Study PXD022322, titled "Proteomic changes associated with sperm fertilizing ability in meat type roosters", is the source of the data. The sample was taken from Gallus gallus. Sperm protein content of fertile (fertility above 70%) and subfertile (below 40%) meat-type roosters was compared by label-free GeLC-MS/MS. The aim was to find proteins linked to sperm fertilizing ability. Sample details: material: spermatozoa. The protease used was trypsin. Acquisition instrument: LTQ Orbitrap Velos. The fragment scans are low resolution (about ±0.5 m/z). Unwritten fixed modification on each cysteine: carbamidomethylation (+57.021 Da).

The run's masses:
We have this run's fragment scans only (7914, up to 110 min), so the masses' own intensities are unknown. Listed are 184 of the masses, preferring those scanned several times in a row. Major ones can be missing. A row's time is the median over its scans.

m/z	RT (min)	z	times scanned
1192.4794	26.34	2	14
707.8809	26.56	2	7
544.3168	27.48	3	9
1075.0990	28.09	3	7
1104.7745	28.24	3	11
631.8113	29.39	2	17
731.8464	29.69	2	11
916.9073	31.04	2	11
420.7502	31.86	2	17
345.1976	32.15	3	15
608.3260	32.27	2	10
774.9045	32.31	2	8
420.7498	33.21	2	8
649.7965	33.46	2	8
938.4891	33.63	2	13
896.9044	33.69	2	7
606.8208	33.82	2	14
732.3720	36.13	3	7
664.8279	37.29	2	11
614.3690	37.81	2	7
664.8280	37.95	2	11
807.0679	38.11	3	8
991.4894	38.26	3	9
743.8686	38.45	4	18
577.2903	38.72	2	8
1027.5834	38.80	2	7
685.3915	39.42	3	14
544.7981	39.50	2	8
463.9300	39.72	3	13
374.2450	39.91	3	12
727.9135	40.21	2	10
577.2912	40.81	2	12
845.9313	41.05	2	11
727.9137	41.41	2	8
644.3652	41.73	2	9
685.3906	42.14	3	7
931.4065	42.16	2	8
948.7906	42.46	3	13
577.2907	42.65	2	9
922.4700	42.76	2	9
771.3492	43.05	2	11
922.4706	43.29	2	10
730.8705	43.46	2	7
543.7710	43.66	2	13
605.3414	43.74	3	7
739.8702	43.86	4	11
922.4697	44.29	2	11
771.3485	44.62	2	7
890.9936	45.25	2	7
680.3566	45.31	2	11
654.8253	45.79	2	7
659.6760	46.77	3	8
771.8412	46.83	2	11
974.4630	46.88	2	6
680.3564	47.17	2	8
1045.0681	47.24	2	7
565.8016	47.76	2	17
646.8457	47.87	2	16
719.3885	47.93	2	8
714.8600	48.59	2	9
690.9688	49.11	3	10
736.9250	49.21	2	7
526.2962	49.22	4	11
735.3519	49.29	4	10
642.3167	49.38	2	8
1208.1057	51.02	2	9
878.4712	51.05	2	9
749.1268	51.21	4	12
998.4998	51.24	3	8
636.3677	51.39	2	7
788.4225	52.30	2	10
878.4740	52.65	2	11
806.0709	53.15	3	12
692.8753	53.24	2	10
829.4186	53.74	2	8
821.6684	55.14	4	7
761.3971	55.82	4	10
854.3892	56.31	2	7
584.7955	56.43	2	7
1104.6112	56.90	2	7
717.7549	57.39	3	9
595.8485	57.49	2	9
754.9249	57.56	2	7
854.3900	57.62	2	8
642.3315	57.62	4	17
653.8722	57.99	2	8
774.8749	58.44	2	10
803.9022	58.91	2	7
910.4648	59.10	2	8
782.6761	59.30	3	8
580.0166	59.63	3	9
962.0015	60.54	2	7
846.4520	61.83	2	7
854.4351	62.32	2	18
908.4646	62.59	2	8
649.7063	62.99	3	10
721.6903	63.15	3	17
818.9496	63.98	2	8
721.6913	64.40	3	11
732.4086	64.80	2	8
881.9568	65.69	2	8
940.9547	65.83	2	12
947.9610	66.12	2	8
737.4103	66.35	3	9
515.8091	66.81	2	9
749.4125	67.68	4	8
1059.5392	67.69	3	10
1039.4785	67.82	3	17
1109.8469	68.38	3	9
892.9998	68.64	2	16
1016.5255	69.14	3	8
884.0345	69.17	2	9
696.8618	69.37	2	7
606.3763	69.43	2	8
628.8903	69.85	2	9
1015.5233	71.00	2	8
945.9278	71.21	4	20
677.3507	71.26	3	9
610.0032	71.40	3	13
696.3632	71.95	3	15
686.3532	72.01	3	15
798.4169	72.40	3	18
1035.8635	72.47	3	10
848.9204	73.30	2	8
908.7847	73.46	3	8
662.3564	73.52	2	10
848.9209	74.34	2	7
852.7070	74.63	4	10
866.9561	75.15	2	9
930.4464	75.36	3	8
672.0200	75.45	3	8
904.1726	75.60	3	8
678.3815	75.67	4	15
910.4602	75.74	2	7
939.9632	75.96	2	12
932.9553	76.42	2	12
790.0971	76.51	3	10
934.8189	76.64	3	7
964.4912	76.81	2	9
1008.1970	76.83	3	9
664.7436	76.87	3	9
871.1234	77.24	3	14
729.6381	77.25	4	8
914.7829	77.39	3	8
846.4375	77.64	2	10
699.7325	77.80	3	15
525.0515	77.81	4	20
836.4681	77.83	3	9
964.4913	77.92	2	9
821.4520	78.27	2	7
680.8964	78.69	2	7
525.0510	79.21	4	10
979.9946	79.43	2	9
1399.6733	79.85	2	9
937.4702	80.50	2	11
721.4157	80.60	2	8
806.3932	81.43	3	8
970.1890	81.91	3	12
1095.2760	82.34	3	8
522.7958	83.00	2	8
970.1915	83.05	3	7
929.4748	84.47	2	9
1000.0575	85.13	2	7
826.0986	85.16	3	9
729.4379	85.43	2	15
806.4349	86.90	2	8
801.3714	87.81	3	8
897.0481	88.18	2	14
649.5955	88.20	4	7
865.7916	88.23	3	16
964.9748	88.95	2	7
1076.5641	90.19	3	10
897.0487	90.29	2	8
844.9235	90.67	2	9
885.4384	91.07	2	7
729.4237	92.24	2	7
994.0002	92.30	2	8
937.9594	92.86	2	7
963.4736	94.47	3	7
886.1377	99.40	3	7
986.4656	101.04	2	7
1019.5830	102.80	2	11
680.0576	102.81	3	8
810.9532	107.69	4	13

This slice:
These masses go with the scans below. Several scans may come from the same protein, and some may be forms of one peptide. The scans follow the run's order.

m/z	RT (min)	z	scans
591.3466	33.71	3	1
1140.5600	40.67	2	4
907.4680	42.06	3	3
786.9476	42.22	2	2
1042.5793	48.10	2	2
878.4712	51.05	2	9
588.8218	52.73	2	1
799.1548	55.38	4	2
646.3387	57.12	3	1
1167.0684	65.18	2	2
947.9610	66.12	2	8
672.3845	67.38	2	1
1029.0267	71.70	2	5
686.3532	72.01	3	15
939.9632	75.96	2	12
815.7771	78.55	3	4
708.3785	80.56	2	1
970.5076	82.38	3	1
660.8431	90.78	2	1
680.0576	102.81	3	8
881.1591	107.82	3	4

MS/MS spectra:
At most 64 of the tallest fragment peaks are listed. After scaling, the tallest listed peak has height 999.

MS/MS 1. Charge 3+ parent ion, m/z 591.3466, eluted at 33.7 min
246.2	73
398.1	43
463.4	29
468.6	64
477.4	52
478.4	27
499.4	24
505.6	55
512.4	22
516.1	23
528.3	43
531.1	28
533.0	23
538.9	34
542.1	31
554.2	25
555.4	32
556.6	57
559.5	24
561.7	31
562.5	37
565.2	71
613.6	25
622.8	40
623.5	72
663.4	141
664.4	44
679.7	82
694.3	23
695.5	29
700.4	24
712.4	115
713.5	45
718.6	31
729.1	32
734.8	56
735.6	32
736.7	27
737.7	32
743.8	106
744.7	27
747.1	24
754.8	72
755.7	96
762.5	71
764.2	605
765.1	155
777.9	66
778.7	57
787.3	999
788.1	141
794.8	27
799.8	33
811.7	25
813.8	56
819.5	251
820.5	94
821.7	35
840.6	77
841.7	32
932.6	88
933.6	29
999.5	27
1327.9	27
Match: AKSQIALKLGVTSNDVK (99%)
Labelled peaks: y2 (246.2); b9²⁺ (477.4); b11²⁺ (555.4); y5 (562.5); y12²⁺ (622.8); y6 (663.4); y6 isotope (664.4); y13²⁺ (679.7); b7-NH3 (695.5); b7 (712.4); b7 isotope (713.5); y14²⁺ (743.8); b15-NH3²⁺ (755.7); y7 (762.5); b15²⁺ (764.2); y15²⁺ (787.3); y8 (819.5); y8 isotope (820.5); b8 (840.6); b8 isotope (841.7); y9 (932.6); y9 isotope (933.6)

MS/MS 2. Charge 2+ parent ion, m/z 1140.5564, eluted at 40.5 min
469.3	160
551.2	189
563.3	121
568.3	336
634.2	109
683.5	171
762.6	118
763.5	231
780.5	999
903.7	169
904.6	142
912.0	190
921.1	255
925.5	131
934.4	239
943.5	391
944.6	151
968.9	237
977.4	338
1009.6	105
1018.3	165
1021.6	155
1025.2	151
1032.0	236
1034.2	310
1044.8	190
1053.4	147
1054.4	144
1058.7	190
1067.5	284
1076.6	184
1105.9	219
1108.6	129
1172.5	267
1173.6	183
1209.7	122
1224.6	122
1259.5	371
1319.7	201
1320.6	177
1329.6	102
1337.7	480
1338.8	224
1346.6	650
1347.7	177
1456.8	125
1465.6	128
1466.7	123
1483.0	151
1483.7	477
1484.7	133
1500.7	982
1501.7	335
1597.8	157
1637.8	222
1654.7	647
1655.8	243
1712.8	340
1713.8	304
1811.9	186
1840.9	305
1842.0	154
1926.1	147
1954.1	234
Match: NVIIWGNHSSTQYPDVNHAK (99%)
Labelled peaks: y4 (469.3); y5-NH3 (551.2); y5 (568.3); b6 or y6 (683.5); y7 (780.5); y16²⁺ (921.1); y8-H2O (925.5); b8 (934.4); y8 (943.5); y8 isotope (944.6); y17²⁺ (977.4); b9 (1021.6); y18-H2O²⁺ (1025.2); b18²⁺ (1032.0); y18²⁺ (1034.2); b19²⁺ (1067.5); b10 (1108.6); y10 (1172.5); y10 isotope (1173.6); b11 (1209.7); y11 (1259.5); b12-H2O (1319.7); y12-NH3 (1329.6); b12 (1337.7); b12 isotope (1338.8); y12 (1346.6); y12 isotope (1347.7); y13 (1483.7); y13 isotope (1484.7); b13 (1500.7); b13 isotope (1501.7); y14 or b14 (1597.8); y15-NH3 (1637.8); y15 (1654.7); y15 isotope (1655.8); b15 (1712.8); b15 isotope (1713.8); b16 (1811.9); y16 (1840.9); y16 isotope (1842.0); b17 (1926.1); y17 (1954.1)

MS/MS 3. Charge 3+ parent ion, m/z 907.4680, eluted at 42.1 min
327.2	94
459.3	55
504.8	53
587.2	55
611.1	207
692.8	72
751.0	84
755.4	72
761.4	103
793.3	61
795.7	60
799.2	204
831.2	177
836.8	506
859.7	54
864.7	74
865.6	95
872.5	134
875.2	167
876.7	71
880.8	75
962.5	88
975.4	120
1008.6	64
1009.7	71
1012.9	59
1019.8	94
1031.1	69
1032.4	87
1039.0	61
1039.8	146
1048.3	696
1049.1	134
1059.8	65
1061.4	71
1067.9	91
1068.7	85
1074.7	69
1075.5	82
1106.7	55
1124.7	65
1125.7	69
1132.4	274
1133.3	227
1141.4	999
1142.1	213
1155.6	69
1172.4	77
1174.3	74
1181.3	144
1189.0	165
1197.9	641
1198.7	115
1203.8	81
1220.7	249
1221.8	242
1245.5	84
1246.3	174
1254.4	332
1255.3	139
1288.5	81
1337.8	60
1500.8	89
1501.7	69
Compared with scan 2, this peptide measures about 440.28 Da heavier. Shared peaks include that scan's b12, b13, b18²⁺ and b19²⁺. Moved by the same mass, divided by the ion's charge: scan 2's y5 to 1008.6 (y9 here), y7 to 1220.7 (y11 here), y16²⁺ to 1141.4 (y20²⁺ here), y17²⁺ to 1197.9 (y21²⁺ here), y18²⁺ to 1254.4 (y22²⁺ here).
Match: NVIIWGNHSSTQYPDVNHAKVNVK (99%)
Labelled peaks: b3 (327.2); y4 (459.3); y5 (587.2); y11²⁺ (611.1); b13²⁺ (751.0); y20³⁺ (761.4); y7 (795.7); y22³⁺ (836.8); y17²⁺ (962.5); y9 (1008.6); y18²⁺ (1019.8); b18²⁺ (1032.4); y19-H2O²⁺ (1039.0); y19²⁺ (1048.3); b19²⁺ (1067.9); y10-NH3 (1106.7); y20²⁺ (1141.4); b21²⁺ (1181.3); y21²⁺ (1197.9); y11 (1220.7); y11 isotope (1221.8); y22²⁺ (1254.4); b12 (1337.8); b13 (1500.8); b13 isotope (1501.7)

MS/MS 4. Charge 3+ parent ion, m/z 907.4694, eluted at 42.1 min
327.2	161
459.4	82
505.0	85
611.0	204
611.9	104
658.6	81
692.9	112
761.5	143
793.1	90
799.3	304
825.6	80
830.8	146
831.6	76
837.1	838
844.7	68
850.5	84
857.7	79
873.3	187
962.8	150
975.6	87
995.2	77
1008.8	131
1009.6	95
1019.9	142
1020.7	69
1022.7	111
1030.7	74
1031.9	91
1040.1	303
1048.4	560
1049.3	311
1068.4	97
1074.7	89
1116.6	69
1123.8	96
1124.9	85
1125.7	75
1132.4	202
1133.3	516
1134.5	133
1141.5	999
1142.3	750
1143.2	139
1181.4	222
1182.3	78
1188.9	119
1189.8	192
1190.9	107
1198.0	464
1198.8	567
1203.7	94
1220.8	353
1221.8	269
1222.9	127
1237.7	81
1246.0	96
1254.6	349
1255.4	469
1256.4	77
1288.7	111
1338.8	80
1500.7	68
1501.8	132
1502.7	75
The same precursor as scan 3 and at about the same time. The peaks in common include scan 3's y11, y11²⁺, y17²⁺, y18²⁺, y19²⁺, y20²⁺, y21²⁺ and y22²⁺.
Match: NVIIWGNHSSTQYPDVNHAKVNVK (99%)
Labelled peaks: b3 (327.2); y4 (459.4); y9²⁺ or y13³⁺ (505.0); y11²⁺ (611.0); y6 (658.6); b14²⁺ (799.3); y15²⁺ (850.5); y17²⁺ (962.8); y9 (1008.8); y9 isotope (1009.6); y18²⁺ (1019.9); b18²⁺ (1031.9); y19²⁺ (1048.4); y10 (1123.8); y10 isotope (1124.9); y20²⁺ (1141.5); b21²⁺ (1181.4); y21²⁺ (1198.0); y11-NH3 (1203.7); y11 (1220.8); y11 isotope (1221.8); y22²⁺ (1254.6); b13 (1500.7)

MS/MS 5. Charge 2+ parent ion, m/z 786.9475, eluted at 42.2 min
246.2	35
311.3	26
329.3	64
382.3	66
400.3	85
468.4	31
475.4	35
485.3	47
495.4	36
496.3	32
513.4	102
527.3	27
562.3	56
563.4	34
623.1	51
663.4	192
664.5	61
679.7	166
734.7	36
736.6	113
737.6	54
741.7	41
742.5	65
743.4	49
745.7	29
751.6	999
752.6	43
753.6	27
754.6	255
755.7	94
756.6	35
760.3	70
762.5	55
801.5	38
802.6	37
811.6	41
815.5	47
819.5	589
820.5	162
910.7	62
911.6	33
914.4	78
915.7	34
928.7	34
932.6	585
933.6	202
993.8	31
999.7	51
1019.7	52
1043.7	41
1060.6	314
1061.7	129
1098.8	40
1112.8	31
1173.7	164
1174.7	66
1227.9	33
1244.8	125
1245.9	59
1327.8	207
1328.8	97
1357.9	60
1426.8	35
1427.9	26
Compared with scan 1, the neutral mass is about 199.14 Da lighter. The peaks in common include scan 1's y2, y5, y6, y7, y8, y9, y12²⁺ and y13²⁺. Shifted by that mass: that scan's b7 to 513.4 (b5 here).
Match: SQIALKLGVTSNDVK (99%)
Labelled peaks: y2 (246.2); b3-H2O (311.3); b3 (329.3); b4-H2O (382.3); b4 (400.3); y4 (475.4); b5-H2O (495.4); b5 (513.4); y5 (562.3); y12²⁺ (623.1); y6 (663.4); y6 isotope (664.5); y13²⁺ (679.7); b7-H2O (736.6); b7 (754.6); b7 isotope (755.7); y7 (762.5); y8-H2O (801.5); b8 (811.6); y8 (819.5); y8 isotope (820.5); b9 (910.7); b9 isotope (911.6); y9 (932.6); y9 isotope (933.6); b10-H2O (993.8); y10-NH3 (1043.7); y10 (1060.6); y10 isotope (1061.7); b11 (1098.8); y11 (1173.7); y11 isotope (1174.7); y12 (1244.8); y12 isotope (1245.9); b13 (1327.8); b13 isotope (1328.8); y13 (1357.9); b14 (1426.8); b14 isotope (1427.9)

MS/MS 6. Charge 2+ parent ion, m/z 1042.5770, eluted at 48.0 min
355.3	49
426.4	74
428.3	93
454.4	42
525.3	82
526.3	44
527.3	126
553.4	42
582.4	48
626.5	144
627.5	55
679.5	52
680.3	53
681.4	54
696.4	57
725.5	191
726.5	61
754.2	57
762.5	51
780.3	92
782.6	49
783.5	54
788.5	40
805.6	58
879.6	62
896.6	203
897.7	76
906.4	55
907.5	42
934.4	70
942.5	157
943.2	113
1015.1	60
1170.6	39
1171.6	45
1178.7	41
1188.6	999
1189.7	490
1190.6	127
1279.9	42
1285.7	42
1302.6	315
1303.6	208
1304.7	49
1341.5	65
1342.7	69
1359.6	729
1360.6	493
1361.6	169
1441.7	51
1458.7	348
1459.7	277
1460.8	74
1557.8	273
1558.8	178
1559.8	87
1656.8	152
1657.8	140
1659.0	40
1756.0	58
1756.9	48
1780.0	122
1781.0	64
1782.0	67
Match: TVKVVVVGNPANTNCLIASK (99%)
Labelled peaks: b4 (428.3); b5 (527.3); b6 (626.5); b6 isotope (627.5); y13²⁺ (680.3); b7 (725.5); b7 isotope (726.5); b8 (782.6); y7-NH3 (788.5); b9-NH3 (879.6); b9 (896.6); b9 isotope (897.7); y8 (906.4); y18²⁺ (942.5); y11-H2O (1170.6); y11-NH3 (1171.6); b12 (1178.7); y11 (1188.6); y11 isotope (1189.7); y12-NH3 (1285.7); y12 (1302.6); y12 isotope (1303.6); y13-NH3 (1342.7); y13 (1359.6); y13 isotope (1360.6); y14-NH3 (1441.7); y14 (1458.7); y14 isotope (1459.7); y15 (1557.8); y15 isotope (1558.8); y16 (1656.8); y16 isotope (1657.8); y17 (1756.0); y17 isotope (1756.9); b17 (1780.0); b17 isotope (1781.0)

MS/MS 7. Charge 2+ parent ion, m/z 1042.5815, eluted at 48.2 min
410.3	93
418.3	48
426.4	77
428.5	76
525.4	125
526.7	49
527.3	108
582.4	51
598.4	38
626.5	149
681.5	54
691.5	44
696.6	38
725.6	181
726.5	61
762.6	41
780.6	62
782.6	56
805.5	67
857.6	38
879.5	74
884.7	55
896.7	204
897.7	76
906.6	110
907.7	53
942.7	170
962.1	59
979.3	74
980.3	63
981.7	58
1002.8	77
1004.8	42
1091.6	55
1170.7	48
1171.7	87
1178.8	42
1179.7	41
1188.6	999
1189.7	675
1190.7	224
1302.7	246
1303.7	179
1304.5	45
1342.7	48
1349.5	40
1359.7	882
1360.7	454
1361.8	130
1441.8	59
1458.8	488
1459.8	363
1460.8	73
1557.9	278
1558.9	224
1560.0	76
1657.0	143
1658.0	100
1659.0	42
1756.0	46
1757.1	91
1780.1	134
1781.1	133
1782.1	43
The same precursor as scan 6 and at about the same time. The peaks in common include that scan's y11, y12, y13, y14, y15, y16, y17 and y18²⁺.
Match: TVKVVVVGNPANTNCLIASK (99%)
Labelled peaks: b4-H2O (410.3); y4 (418.3); b4 (428.5); b5 (527.3); b6 (626.5); y6 (691.5); b7 (725.6); b7 isotope (726.5); b8 (782.6); y7 (805.5); b9-NH3 (879.5); b9 (896.7); b9 isotope (897.7); y8 (906.6); y8 isotope (907.7); y18²⁺ (942.7); y10 (1091.6); y11-H2O (1170.7); y11-NH3 (1171.7); b12 (1178.8); y11 (1188.6); y11 isotope (1189.7); y12 (1302.7); y12 isotope (1303.7); y13-NH3 (1342.7); y13 (1359.7); y13 isotope (1360.7); y14-NH3 (1441.8); y14 (1458.8); y14 isotope (1459.8); y15 (1557.9); y15 isotope (1558.9); y16 (1657.0); y16 isotope (1658.0); y17 (1756.0); b17 (1780.1); b17 isotope (1781.1)

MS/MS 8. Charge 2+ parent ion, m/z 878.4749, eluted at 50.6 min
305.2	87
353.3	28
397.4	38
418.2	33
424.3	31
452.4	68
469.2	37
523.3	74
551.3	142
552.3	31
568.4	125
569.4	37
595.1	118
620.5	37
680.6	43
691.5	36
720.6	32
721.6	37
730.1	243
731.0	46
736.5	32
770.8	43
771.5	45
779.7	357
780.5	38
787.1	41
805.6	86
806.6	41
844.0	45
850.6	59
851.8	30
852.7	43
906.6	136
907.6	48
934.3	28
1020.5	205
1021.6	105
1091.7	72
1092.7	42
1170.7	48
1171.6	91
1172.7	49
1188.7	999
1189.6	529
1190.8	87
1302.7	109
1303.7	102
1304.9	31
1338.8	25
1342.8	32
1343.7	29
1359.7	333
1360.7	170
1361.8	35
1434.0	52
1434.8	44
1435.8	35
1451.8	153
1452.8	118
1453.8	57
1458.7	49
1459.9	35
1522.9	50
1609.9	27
Relative to scan 6, the neutral mass is about 328.20 Da lighter. Shared peaks include that scan's y8, y11, y12, y13, y13²⁺ and y14. Shifted by that mass: that scan's b7 to 397.4 (b4 here), b9 to 568.4 (b6 here), b12 to 850.6 (b9 here), b17 to 1451.8 (b14 here).
Match: VVVVGNPANTNCLIASK (99%)
Labelled peaks: y3 (305.2); b4 (397.4); y4 (418.2); b6-NH3 (551.3); b6-NH3 isotope (552.3); b6 (568.4); b6 isotope (569.4); y11²⁺ (595.1); y13²⁺ (680.6); y6 (691.5); y14²⁺ (730.1); b8 (736.5); y15²⁺ (779.7); y7 (805.6); y7 isotope (806.6); b9 (850.6); b9 isotope (851.8); y8 (906.6); y8 isotope (907.6); y9 (1020.5); y9 isotope (1021.6); y10 (1091.7); y10 isotope (1092.7); y11-H2O (1170.7); y11-NH3 (1171.6); y11-NH3 isotope (1172.7); y11 (1188.7); y11 isotope (1189.6); y12 (1302.7); y12 isotope (1303.7); b13 (1338.8); y13 (1359.7); y13 isotope (1360.7); b14 (1451.8); b14 isotope (1452.8); y14 (1458.7); y14 isotope (1459.9); b15 (1522.9); b16 (1609.9)

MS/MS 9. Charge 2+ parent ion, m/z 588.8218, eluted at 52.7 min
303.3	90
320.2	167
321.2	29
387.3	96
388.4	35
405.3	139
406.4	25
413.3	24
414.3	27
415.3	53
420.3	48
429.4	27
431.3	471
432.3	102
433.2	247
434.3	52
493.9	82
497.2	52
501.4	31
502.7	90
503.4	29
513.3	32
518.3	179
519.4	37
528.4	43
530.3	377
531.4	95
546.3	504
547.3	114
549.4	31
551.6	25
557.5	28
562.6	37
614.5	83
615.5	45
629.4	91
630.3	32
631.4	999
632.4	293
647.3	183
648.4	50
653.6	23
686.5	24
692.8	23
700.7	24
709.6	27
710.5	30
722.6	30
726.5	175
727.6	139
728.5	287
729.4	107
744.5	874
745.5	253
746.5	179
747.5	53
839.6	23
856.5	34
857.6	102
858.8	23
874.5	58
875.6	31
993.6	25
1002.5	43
Match: GDFILTVQQR (99%)
Labelled peaks: y2 (303.3); b3 (320.2); a4 (405.3); y3-H2O (413.3); y3-NH3 (414.3); b4-H2O (415.3); y3 (431.3); y3 isotope (432.3); b4 (433.2); b4 isotope (434.3); y8-H2O²⁺ (493.9); y4-NH3 (513.3); b5-H2O (528.4); y4 (530.3); y4 isotope (531.4); b5 (546.3); b5 isotope (547.3); b6-H2O (629.4); b6-H2O isotope (630.3); y5 (631.4); y5 isotope (632.4); b6 (647.3); b6 isotope (648.4); y6-H2O (726.5); b7-H2O (728.5); b7-H2O isotope (729.4); y6 (744.5); y6 isotope (745.5); b7 (746.5); b7 isotope (747.5); y7-H2O (839.6); b8-H2O (856.5); y7 (857.6); y7 isotope (858.8); b8 (874.5); b8 isotope (875.6); b9 (1002.5)

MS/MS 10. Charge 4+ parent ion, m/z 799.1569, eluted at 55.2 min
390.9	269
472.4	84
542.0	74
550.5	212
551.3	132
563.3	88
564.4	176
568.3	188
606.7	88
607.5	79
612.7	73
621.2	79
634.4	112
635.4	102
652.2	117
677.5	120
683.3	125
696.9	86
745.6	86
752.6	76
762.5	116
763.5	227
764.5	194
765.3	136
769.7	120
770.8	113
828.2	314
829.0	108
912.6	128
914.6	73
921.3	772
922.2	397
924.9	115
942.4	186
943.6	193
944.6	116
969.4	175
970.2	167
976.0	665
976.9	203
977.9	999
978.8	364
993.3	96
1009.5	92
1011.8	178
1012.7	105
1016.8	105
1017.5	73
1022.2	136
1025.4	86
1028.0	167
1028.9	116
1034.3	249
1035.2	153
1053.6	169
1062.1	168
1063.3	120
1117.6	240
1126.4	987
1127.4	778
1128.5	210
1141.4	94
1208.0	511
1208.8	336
Compared with scan 2, this peptide measures about 913.50 Da heavier. The peaks in common include scan 2's y5, y8, y16²⁺, y17²⁺ and y18²⁺.
Match: LGVTSNDVKNVIIWGNHSSTQYPDVNHAK (99%)
Labelled peaks: y7²⁺ (390.9); y8²⁺ (472.4); b11²⁺ (564.4); y5 (568.3); y17³⁺ (652.2); b13²⁺ (677.5); y6 (683.3); y15²⁺ (828.2); b9 (914.6); y16²⁺ (921.3); b17²⁺ (924.9); y8 (943.6); y8 isotope (944.6); y26³⁺ (976.0); y17²⁺ (977.9); b19²⁺ (1011.8); y18²⁺ (1034.3); b20²⁺ (1062.1); b21²⁺ (1126.4); b22²⁺ (1208.0)

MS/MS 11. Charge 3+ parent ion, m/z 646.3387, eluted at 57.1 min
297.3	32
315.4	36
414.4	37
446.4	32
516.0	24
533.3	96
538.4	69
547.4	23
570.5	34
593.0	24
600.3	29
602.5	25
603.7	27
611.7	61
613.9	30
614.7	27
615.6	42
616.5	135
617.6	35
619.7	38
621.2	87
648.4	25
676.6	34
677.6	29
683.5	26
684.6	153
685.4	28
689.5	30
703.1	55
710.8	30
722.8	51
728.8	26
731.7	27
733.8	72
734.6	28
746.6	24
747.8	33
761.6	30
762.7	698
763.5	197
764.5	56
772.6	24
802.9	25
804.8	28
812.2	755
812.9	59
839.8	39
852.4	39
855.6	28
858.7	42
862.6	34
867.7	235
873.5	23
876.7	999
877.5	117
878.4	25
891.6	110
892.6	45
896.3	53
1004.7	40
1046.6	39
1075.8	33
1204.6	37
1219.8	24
Match: GKEVGVYEAIKDDSWLK (99%)
Labelled peaks: b3-H2O (297.3); b3 (315.4); b4 (414.4); y3 (446.4); y4 (533.3); y9²⁺ (538.4); b6 (570.5); y5 (648.4); y11²⁺ (684.6); b13²⁺ (703.1); b14²⁺ (746.6); y13²⁺ (762.7); y14²⁺ (812.2); b8 (862.6); y15-H2O²⁺ (867.7); y7-H2O (873.5); y15²⁺ (876.7); y7 (891.6); y7 isotope (892.6); y8 (1004.7); b10 (1046.6); y9 (1075.8); y10 (1204.6)

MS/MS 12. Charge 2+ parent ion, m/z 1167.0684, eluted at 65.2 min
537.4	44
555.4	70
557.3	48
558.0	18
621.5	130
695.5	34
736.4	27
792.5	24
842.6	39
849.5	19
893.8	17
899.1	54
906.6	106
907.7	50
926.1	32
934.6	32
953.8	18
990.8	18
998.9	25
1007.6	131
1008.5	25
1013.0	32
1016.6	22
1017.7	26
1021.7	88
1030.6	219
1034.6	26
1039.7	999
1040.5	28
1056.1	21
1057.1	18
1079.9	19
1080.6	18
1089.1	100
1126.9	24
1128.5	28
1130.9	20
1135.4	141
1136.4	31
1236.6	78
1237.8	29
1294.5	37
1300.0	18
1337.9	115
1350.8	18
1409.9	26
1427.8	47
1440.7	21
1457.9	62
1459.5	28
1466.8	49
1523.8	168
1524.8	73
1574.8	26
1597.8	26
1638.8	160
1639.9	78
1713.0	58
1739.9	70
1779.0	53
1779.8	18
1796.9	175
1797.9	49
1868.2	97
Match: M(+15.99)ISLMLSEDVNRGKMQSYSK (10%) / MISLMLSEDVNRGKM(+15.99)QSYSK (10%) / MISLM(+15.99)LSEDVNRGKMQSYSK (5%) / another sequence or form (75%)
Too few site-determining ions to place the modification firmly.
Labelled peaks (best match): b7 (792.5); b10 (1135.4); b10 isotope (1136.4); y13-H2O (1523.8)

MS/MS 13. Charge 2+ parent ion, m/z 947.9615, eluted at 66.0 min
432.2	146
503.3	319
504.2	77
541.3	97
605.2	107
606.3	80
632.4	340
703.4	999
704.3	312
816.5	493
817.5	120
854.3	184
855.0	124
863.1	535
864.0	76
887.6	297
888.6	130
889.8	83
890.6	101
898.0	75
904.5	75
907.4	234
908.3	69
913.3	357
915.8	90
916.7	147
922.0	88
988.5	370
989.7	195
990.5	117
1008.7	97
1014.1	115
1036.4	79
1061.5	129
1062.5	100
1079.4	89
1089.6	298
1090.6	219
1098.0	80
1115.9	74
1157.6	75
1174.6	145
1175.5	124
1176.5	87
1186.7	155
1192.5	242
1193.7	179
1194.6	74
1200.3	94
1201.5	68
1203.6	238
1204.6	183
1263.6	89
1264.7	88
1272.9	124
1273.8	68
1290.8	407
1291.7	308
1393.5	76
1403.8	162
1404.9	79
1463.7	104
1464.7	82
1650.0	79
Match: not identified

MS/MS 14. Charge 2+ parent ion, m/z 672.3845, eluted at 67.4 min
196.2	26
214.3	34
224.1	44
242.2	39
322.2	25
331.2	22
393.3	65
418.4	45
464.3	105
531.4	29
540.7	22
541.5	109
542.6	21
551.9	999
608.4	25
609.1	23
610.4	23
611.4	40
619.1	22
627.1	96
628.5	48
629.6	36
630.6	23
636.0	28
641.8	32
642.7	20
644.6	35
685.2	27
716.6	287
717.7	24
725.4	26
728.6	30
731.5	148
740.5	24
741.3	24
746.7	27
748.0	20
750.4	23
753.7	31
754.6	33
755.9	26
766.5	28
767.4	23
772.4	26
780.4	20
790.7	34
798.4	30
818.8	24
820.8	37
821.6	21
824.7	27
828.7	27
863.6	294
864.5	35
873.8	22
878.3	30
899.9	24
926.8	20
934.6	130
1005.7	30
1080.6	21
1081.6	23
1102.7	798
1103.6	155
Match: QLPAAFGQLSALK (99%)
Labelled peaks: a2 (214.3); b2-H2O (224.1); b2 (242.2); y3 (331.2); b4-NH3 (393.3); y4 (418.4); b5-NH3 (464.3); y5 (531.4); y11²⁺ (551.9); y12²⁺ (608.4); b6-H2O (610.4); b6-NH3 (611.4); b6 (628.5); y7 (716.6); y7 isotope (717.7); y8 (863.6); y8 isotope (864.5); y9 (934.6); y10 (1005.7); y11 (1102.7); y11 isotope (1103.6)

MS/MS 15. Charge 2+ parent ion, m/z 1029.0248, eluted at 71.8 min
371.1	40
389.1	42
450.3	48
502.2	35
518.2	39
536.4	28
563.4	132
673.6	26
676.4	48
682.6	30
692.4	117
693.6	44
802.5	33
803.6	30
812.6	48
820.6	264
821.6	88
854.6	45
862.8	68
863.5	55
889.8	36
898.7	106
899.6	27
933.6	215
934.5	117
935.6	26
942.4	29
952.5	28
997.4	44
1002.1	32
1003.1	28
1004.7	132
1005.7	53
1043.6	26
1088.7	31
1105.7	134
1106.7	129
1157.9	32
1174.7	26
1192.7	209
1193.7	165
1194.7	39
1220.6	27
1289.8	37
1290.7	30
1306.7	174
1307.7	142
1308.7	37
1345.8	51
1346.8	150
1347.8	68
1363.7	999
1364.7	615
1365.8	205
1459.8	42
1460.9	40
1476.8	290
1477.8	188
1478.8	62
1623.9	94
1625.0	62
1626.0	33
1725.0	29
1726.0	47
Match: TCIGVTTVLSM(+15.99)TTLMIGSR (30%) / TCIGVTTVLSMTTLM(+15.99)IGSR (15%) / DYYRTLGLARGASDEEIK (10%) / another sequence or form (45%)
Labelled peaks (best match): y5 (563.4); y6 (676.4); y17²⁺ (898.7); y12-H2O (1306.7); y12-H2O isotope (1307.7); b13-H2O (1363.7); b13-H2O isotope (1364.7); b14-H2O (1476.8); b14-H2O isotope (1477.8)

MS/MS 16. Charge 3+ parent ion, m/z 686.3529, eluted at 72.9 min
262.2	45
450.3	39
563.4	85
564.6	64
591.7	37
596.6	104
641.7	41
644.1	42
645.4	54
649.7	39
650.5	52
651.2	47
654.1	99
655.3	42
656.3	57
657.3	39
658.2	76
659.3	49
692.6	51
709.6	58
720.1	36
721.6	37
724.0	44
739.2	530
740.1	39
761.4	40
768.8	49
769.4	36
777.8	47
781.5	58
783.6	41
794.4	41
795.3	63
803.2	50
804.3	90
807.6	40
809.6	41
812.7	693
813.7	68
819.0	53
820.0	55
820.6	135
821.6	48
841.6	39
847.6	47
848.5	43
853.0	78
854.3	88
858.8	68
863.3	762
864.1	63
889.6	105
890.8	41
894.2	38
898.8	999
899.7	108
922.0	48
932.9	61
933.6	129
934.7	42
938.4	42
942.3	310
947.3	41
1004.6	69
Match: TCIGVTTVLSM(+15.99)TTLMIGSR (30%) / TCIGVTTVLSMTTLM(+15.99)IGSR (10%) / another sequence or form (60%)
Too few site-determining ions to place the modification firmly.
Labelled peaks (best match): y5 (563.4); y12-H2O²⁺ (654.1); b14-H2O²⁺ (739.2); b17-H2O²⁺ or y17-H2O²⁺ (889.6); y17²⁺ or b17²⁺ (898.8); b18²⁺ (942.3)

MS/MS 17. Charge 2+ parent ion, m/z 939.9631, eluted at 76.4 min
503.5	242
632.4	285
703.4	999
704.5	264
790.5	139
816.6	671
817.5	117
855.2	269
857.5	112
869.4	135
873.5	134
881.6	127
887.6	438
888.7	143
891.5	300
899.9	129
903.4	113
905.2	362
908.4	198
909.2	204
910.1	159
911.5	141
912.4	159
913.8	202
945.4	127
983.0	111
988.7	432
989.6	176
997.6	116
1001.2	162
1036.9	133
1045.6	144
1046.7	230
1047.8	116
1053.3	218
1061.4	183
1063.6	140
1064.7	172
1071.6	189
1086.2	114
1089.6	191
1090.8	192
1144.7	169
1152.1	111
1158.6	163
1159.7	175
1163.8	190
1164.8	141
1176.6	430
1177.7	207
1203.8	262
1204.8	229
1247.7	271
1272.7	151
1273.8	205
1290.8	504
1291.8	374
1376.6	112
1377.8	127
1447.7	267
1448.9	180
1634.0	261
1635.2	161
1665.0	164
Match: SSSTRSIDTQTPSVQER (60%) / another sequence or form (40%)
Labelled peaks: y7 (816.6); y7 isotope (817.5); y16-H2O²⁺ (887.6); y9 (1045.6); b10 (1063.6); y11 (1273.8); b14 (1447.7); b14 isotope (1448.9)

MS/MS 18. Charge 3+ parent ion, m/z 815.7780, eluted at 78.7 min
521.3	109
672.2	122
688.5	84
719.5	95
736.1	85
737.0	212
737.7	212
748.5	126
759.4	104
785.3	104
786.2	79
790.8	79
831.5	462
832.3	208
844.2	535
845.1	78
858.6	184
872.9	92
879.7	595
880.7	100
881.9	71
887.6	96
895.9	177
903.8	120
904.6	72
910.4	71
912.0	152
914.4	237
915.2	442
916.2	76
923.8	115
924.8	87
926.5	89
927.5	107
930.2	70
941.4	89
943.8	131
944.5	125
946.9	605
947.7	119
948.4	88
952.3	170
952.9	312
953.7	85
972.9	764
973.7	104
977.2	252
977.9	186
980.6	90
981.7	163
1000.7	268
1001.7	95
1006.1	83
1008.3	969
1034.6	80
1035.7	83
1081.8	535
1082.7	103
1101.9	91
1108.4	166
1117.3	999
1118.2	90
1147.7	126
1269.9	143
Match: IVAFADAAVDPIDFPIAPAHAVPK (99%)
Labelled peaks: y13²⁺ or b7 (688.5); y7 (719.5); y14²⁺ (737.0); b8 (759.4); y16²⁺ (844.2); b9 (858.6); y17²⁺ (879.7); b18-H2O²⁺ or y9 (903.8); y18²⁺ (915.2); y19²⁺ (972.9); y10 (1000.7); y10 isotope (1001.7); y20²⁺ (1008.3); y21²⁺ (1081.8); b22²⁺ (1101.9); y22²⁺ (1117.3); y11 (1147.7)

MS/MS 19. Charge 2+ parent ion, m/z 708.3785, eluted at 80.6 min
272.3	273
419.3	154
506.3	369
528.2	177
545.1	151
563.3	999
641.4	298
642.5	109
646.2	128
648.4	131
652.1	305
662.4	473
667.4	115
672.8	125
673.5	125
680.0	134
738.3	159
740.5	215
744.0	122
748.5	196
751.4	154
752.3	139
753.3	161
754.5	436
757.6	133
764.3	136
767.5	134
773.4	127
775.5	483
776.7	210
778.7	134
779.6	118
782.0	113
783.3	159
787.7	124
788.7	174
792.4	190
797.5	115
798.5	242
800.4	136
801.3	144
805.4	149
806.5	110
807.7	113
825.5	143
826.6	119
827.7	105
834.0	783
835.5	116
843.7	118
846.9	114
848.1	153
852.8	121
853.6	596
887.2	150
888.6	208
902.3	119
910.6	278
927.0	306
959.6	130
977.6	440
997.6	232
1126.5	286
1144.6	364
Match: DLDIAILVGSM(+15.99)PR (99%)
Labelled peaks: y2 (272.3); y3 (419.3); y4 (506.3); y5 (563.3); b6 (641.4); b6 isotope (642.5); y6 (662.4); b7 (754.5); y7 (775.5); y7 isotope (776.7); b8 (853.6); y8 (888.6); b9 (910.6); y9 (959.6); b10 (997.6); b11 (1144.6)

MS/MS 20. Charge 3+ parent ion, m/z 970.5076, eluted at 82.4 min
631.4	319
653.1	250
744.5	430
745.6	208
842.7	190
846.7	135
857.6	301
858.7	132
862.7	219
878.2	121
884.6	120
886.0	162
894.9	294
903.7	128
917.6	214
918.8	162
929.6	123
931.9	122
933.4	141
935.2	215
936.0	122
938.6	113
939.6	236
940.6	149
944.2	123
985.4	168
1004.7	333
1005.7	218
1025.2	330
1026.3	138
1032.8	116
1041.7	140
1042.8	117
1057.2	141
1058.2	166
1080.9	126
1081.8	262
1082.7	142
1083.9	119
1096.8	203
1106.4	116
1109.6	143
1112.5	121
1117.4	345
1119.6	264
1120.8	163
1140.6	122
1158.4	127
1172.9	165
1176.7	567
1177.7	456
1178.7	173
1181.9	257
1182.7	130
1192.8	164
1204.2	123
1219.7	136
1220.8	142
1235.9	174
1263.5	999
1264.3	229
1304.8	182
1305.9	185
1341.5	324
Compared with scan 9, the neutral mass is about 1732.87 Da heavier. Shared peaks include scan 9's y5, y6 and y7.
Match: EVGVYEAIKDDSWLKGDFILTVQQR (99%)
Labelled peaks: y5 (631.4); y6 (744.5); y6 isotope (745.6); y7 (857.6); y7 isotope (858.7); y15²⁺ (903.7); y8 (1004.7); y8 isotope (1005.7); y17²⁺ (1025.2); y18²⁺ (1081.8); y19²⁺ (1117.4); y9 (1119.6); y9 isotope (1120.8); y10 (1176.7); y10 isotope (1177.7); y20²⁺ or b21-H2O²⁺ (1181.9); b11 (1219.7); y21²⁺ (1263.5); y11 (1304.8); y11 isotope (1305.9); y23²⁺ (1341.5)

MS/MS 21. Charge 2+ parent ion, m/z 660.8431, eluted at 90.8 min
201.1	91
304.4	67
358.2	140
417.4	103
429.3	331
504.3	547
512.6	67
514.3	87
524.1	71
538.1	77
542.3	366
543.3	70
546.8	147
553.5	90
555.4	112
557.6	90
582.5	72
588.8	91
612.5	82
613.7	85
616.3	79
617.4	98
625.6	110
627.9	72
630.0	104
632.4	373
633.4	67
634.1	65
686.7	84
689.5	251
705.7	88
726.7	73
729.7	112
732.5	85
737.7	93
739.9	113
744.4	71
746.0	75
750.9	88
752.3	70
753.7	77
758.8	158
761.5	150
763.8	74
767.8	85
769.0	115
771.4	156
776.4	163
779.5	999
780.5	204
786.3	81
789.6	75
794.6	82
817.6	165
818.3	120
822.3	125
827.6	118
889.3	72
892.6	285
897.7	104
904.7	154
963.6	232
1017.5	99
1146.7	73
Match: DIEALFQSLER (99%)
Labelled peaks: a2 (201.1); y2 (304.4); b3 (358.2); y3 (417.4); b4 (429.3); y4 (504.3); a5 (514.3); b5 (542.3); b5 isotope (543.3); y9²⁺ (546.8); y5 (632.4); y5 isotope (633.4); b6 (689.5); y6-H2O (761.5); y6 (779.5); y6 isotope (780.5); b7 (817.6); y7 (892.6); y8 (963.6); b9 (1017.5); b10 (1146.7)

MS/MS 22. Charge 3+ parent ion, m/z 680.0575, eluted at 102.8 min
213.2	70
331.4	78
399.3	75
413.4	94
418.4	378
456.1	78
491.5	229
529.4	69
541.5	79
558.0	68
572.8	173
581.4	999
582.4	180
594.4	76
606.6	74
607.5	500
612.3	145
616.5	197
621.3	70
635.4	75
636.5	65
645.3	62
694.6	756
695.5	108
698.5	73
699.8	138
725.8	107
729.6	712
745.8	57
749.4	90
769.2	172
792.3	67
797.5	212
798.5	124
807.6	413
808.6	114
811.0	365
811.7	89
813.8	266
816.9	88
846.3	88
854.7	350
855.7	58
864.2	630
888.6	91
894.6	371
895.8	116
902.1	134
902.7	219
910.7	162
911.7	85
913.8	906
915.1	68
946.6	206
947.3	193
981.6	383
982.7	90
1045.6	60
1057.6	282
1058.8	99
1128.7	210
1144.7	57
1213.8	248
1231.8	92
Match: VLVTGAAGQIAYSLLYSIAK (99%)
Labelled peaks: b2 (213.2); y3 (331.4); b9²⁺ (399.3); b4 (413.4); y4 (418.4); b10²⁺ (456.1); b11²⁺ (491.5); y9²⁺ (529.4); b6 (541.5); b12²⁺ (572.8); y5 (581.4); y5 isotope (582.4); b7-H2O (594.4); b13-H2O²⁺ (607.5); b13²⁺ (616.5); y11²⁺ (621.3); y6 (694.6); y6 isotope (695.5); b15²⁺ (729.6); y14²⁺ (749.4); b9 (797.5); b9 isotope (798.5); y7 (807.6); y7 isotope (808.6); b16²⁺ (811.0); y16²⁺ (813.8); b17²⁺ (854.7); y17²⁺ (864.2); y8 (894.6); y8 isotope (895.8); b18-H2O²⁺ (902.1); y18²⁺ (913.8); b19²⁺ (946.6); b11 (981.6); b11 isotope (982.7); y9 (1057.6); y9 isotope (1058.8); y10 (1128.7); b12 (1144.7); b13 (1231.8)

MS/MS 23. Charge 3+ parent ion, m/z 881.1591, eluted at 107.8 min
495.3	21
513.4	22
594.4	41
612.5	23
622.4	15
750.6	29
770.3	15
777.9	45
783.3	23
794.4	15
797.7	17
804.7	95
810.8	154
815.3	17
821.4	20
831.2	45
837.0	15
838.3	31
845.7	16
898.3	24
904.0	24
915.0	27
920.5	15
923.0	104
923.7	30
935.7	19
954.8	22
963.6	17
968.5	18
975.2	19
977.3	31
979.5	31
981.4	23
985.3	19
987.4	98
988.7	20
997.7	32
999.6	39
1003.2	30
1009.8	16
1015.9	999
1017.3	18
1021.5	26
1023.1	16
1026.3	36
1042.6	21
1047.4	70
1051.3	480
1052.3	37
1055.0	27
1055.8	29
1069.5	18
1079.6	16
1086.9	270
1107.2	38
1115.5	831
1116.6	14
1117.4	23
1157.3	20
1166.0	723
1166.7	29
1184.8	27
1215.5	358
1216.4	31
Compared with scan 22, the neutral mass is about 603.30 Da heavier. Moved by the same mass, divided by the ion's charge: that scan's y4 to 1021.5 (y10 here), y5 to 1184.8 (y11 here), y9²⁺ to 831.2 (y15²⁺ here), y11²⁺ to 923.0 (y17²⁺ here), y14²⁺ to 1051.3 (y20²⁺ here).
Match: VLVTGAAGQIAYSLLYSIAKGDVFGK (99%)
Labelled peaks: b7-H2O (594.4); b7 (612.5); y24-H2O³⁺ (804.7); b16²⁺ or y24³⁺ (810.8); y8 (821.4); y15²⁺ (831.2); y17²⁺ (923.0); y18²⁺ (987.4); y19²⁺ (1015.9); y10 (1021.5); y20²⁺ (1051.3); y21²⁺ (1086.9); y22²⁺ (1115.5); y23²⁺ (1166.0); y11 (1184.8); y24²⁺ (1215.5)

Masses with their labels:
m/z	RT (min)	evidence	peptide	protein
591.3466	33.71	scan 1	AKSQIALKLGVTSNDVK	MDH1
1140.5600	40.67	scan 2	NVIIWGNHSSTQYPDVNHAK	MDH1
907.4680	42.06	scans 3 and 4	NVIIWGNHSSTQYPDVNHAKVNVK	MDH1
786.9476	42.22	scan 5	SQIALKLGVTSNDVK	MDH1
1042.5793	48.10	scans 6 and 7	TVKVVVVGNPANTNCLIASK	MDH1
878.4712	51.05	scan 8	VVVVGNPANTNCLIASK	MDH1
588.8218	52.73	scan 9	GDFILTVQQR	MDH1
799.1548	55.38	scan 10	LGVTSNDVKNVIIWGNHSSTQYPDVNHAK	MDH1
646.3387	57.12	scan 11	GKEVGVYEAIKDDSWLK	MDH1
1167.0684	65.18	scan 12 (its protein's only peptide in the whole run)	M(+15.99)ISLMLSEDVNRGKMQSYSK (only a guess)	ADGRF4, if the peptide is right (rests on one peptide)
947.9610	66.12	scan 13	unlabelled	-
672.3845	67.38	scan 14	QLPAAFGQLSALK	LRRC57
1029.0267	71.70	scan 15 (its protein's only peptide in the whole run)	TCIGVTTVLSM(+15.99)TTLMIGSR (only a guess)	GABRP, if the peptide is right (rests on one peptide)
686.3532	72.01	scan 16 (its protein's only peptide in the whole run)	TCIGVTTVLSM(+15.99)TTLMIGSR (only a guess)	GABRP, if the peptide is right (rests on one peptide)
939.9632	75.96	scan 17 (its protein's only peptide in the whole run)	SSSTRSIDTQTPSVQER (uncertain)	GLCCI1, if the peptide is right (rests on one peptide)
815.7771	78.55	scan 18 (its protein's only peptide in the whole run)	IVAFADAAVDPIDFPIAPAHAVPK	ACAT1 (rests on one peptide)
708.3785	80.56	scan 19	DLDIAILVGSM(+15.99)PR	MDH1
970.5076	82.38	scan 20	EVGVYEAIKDDSWLKGDFILTVQQR	MDH1
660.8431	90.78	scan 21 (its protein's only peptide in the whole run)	DIEALFQSLER	QRICH2 (rests on one peptide)
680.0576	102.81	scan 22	VLVTGAAGQIAYSLLYSIAK	MDH1
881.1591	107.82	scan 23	VLVTGAAGQIAYSLLYSIAKGDVFGK	MDH1

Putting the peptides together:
- Scans 1, 2, 3, 4, 5, 6, 7, 8, 9, 10, 11, 19, 20, 22 and 23: 13 peptides of Malate dehydrogenase, cytoplasmic (MDH1, Q5ZME2). These scans cover residues 7-32, 80-92, 123-142 and 163-230 of its 334 residues.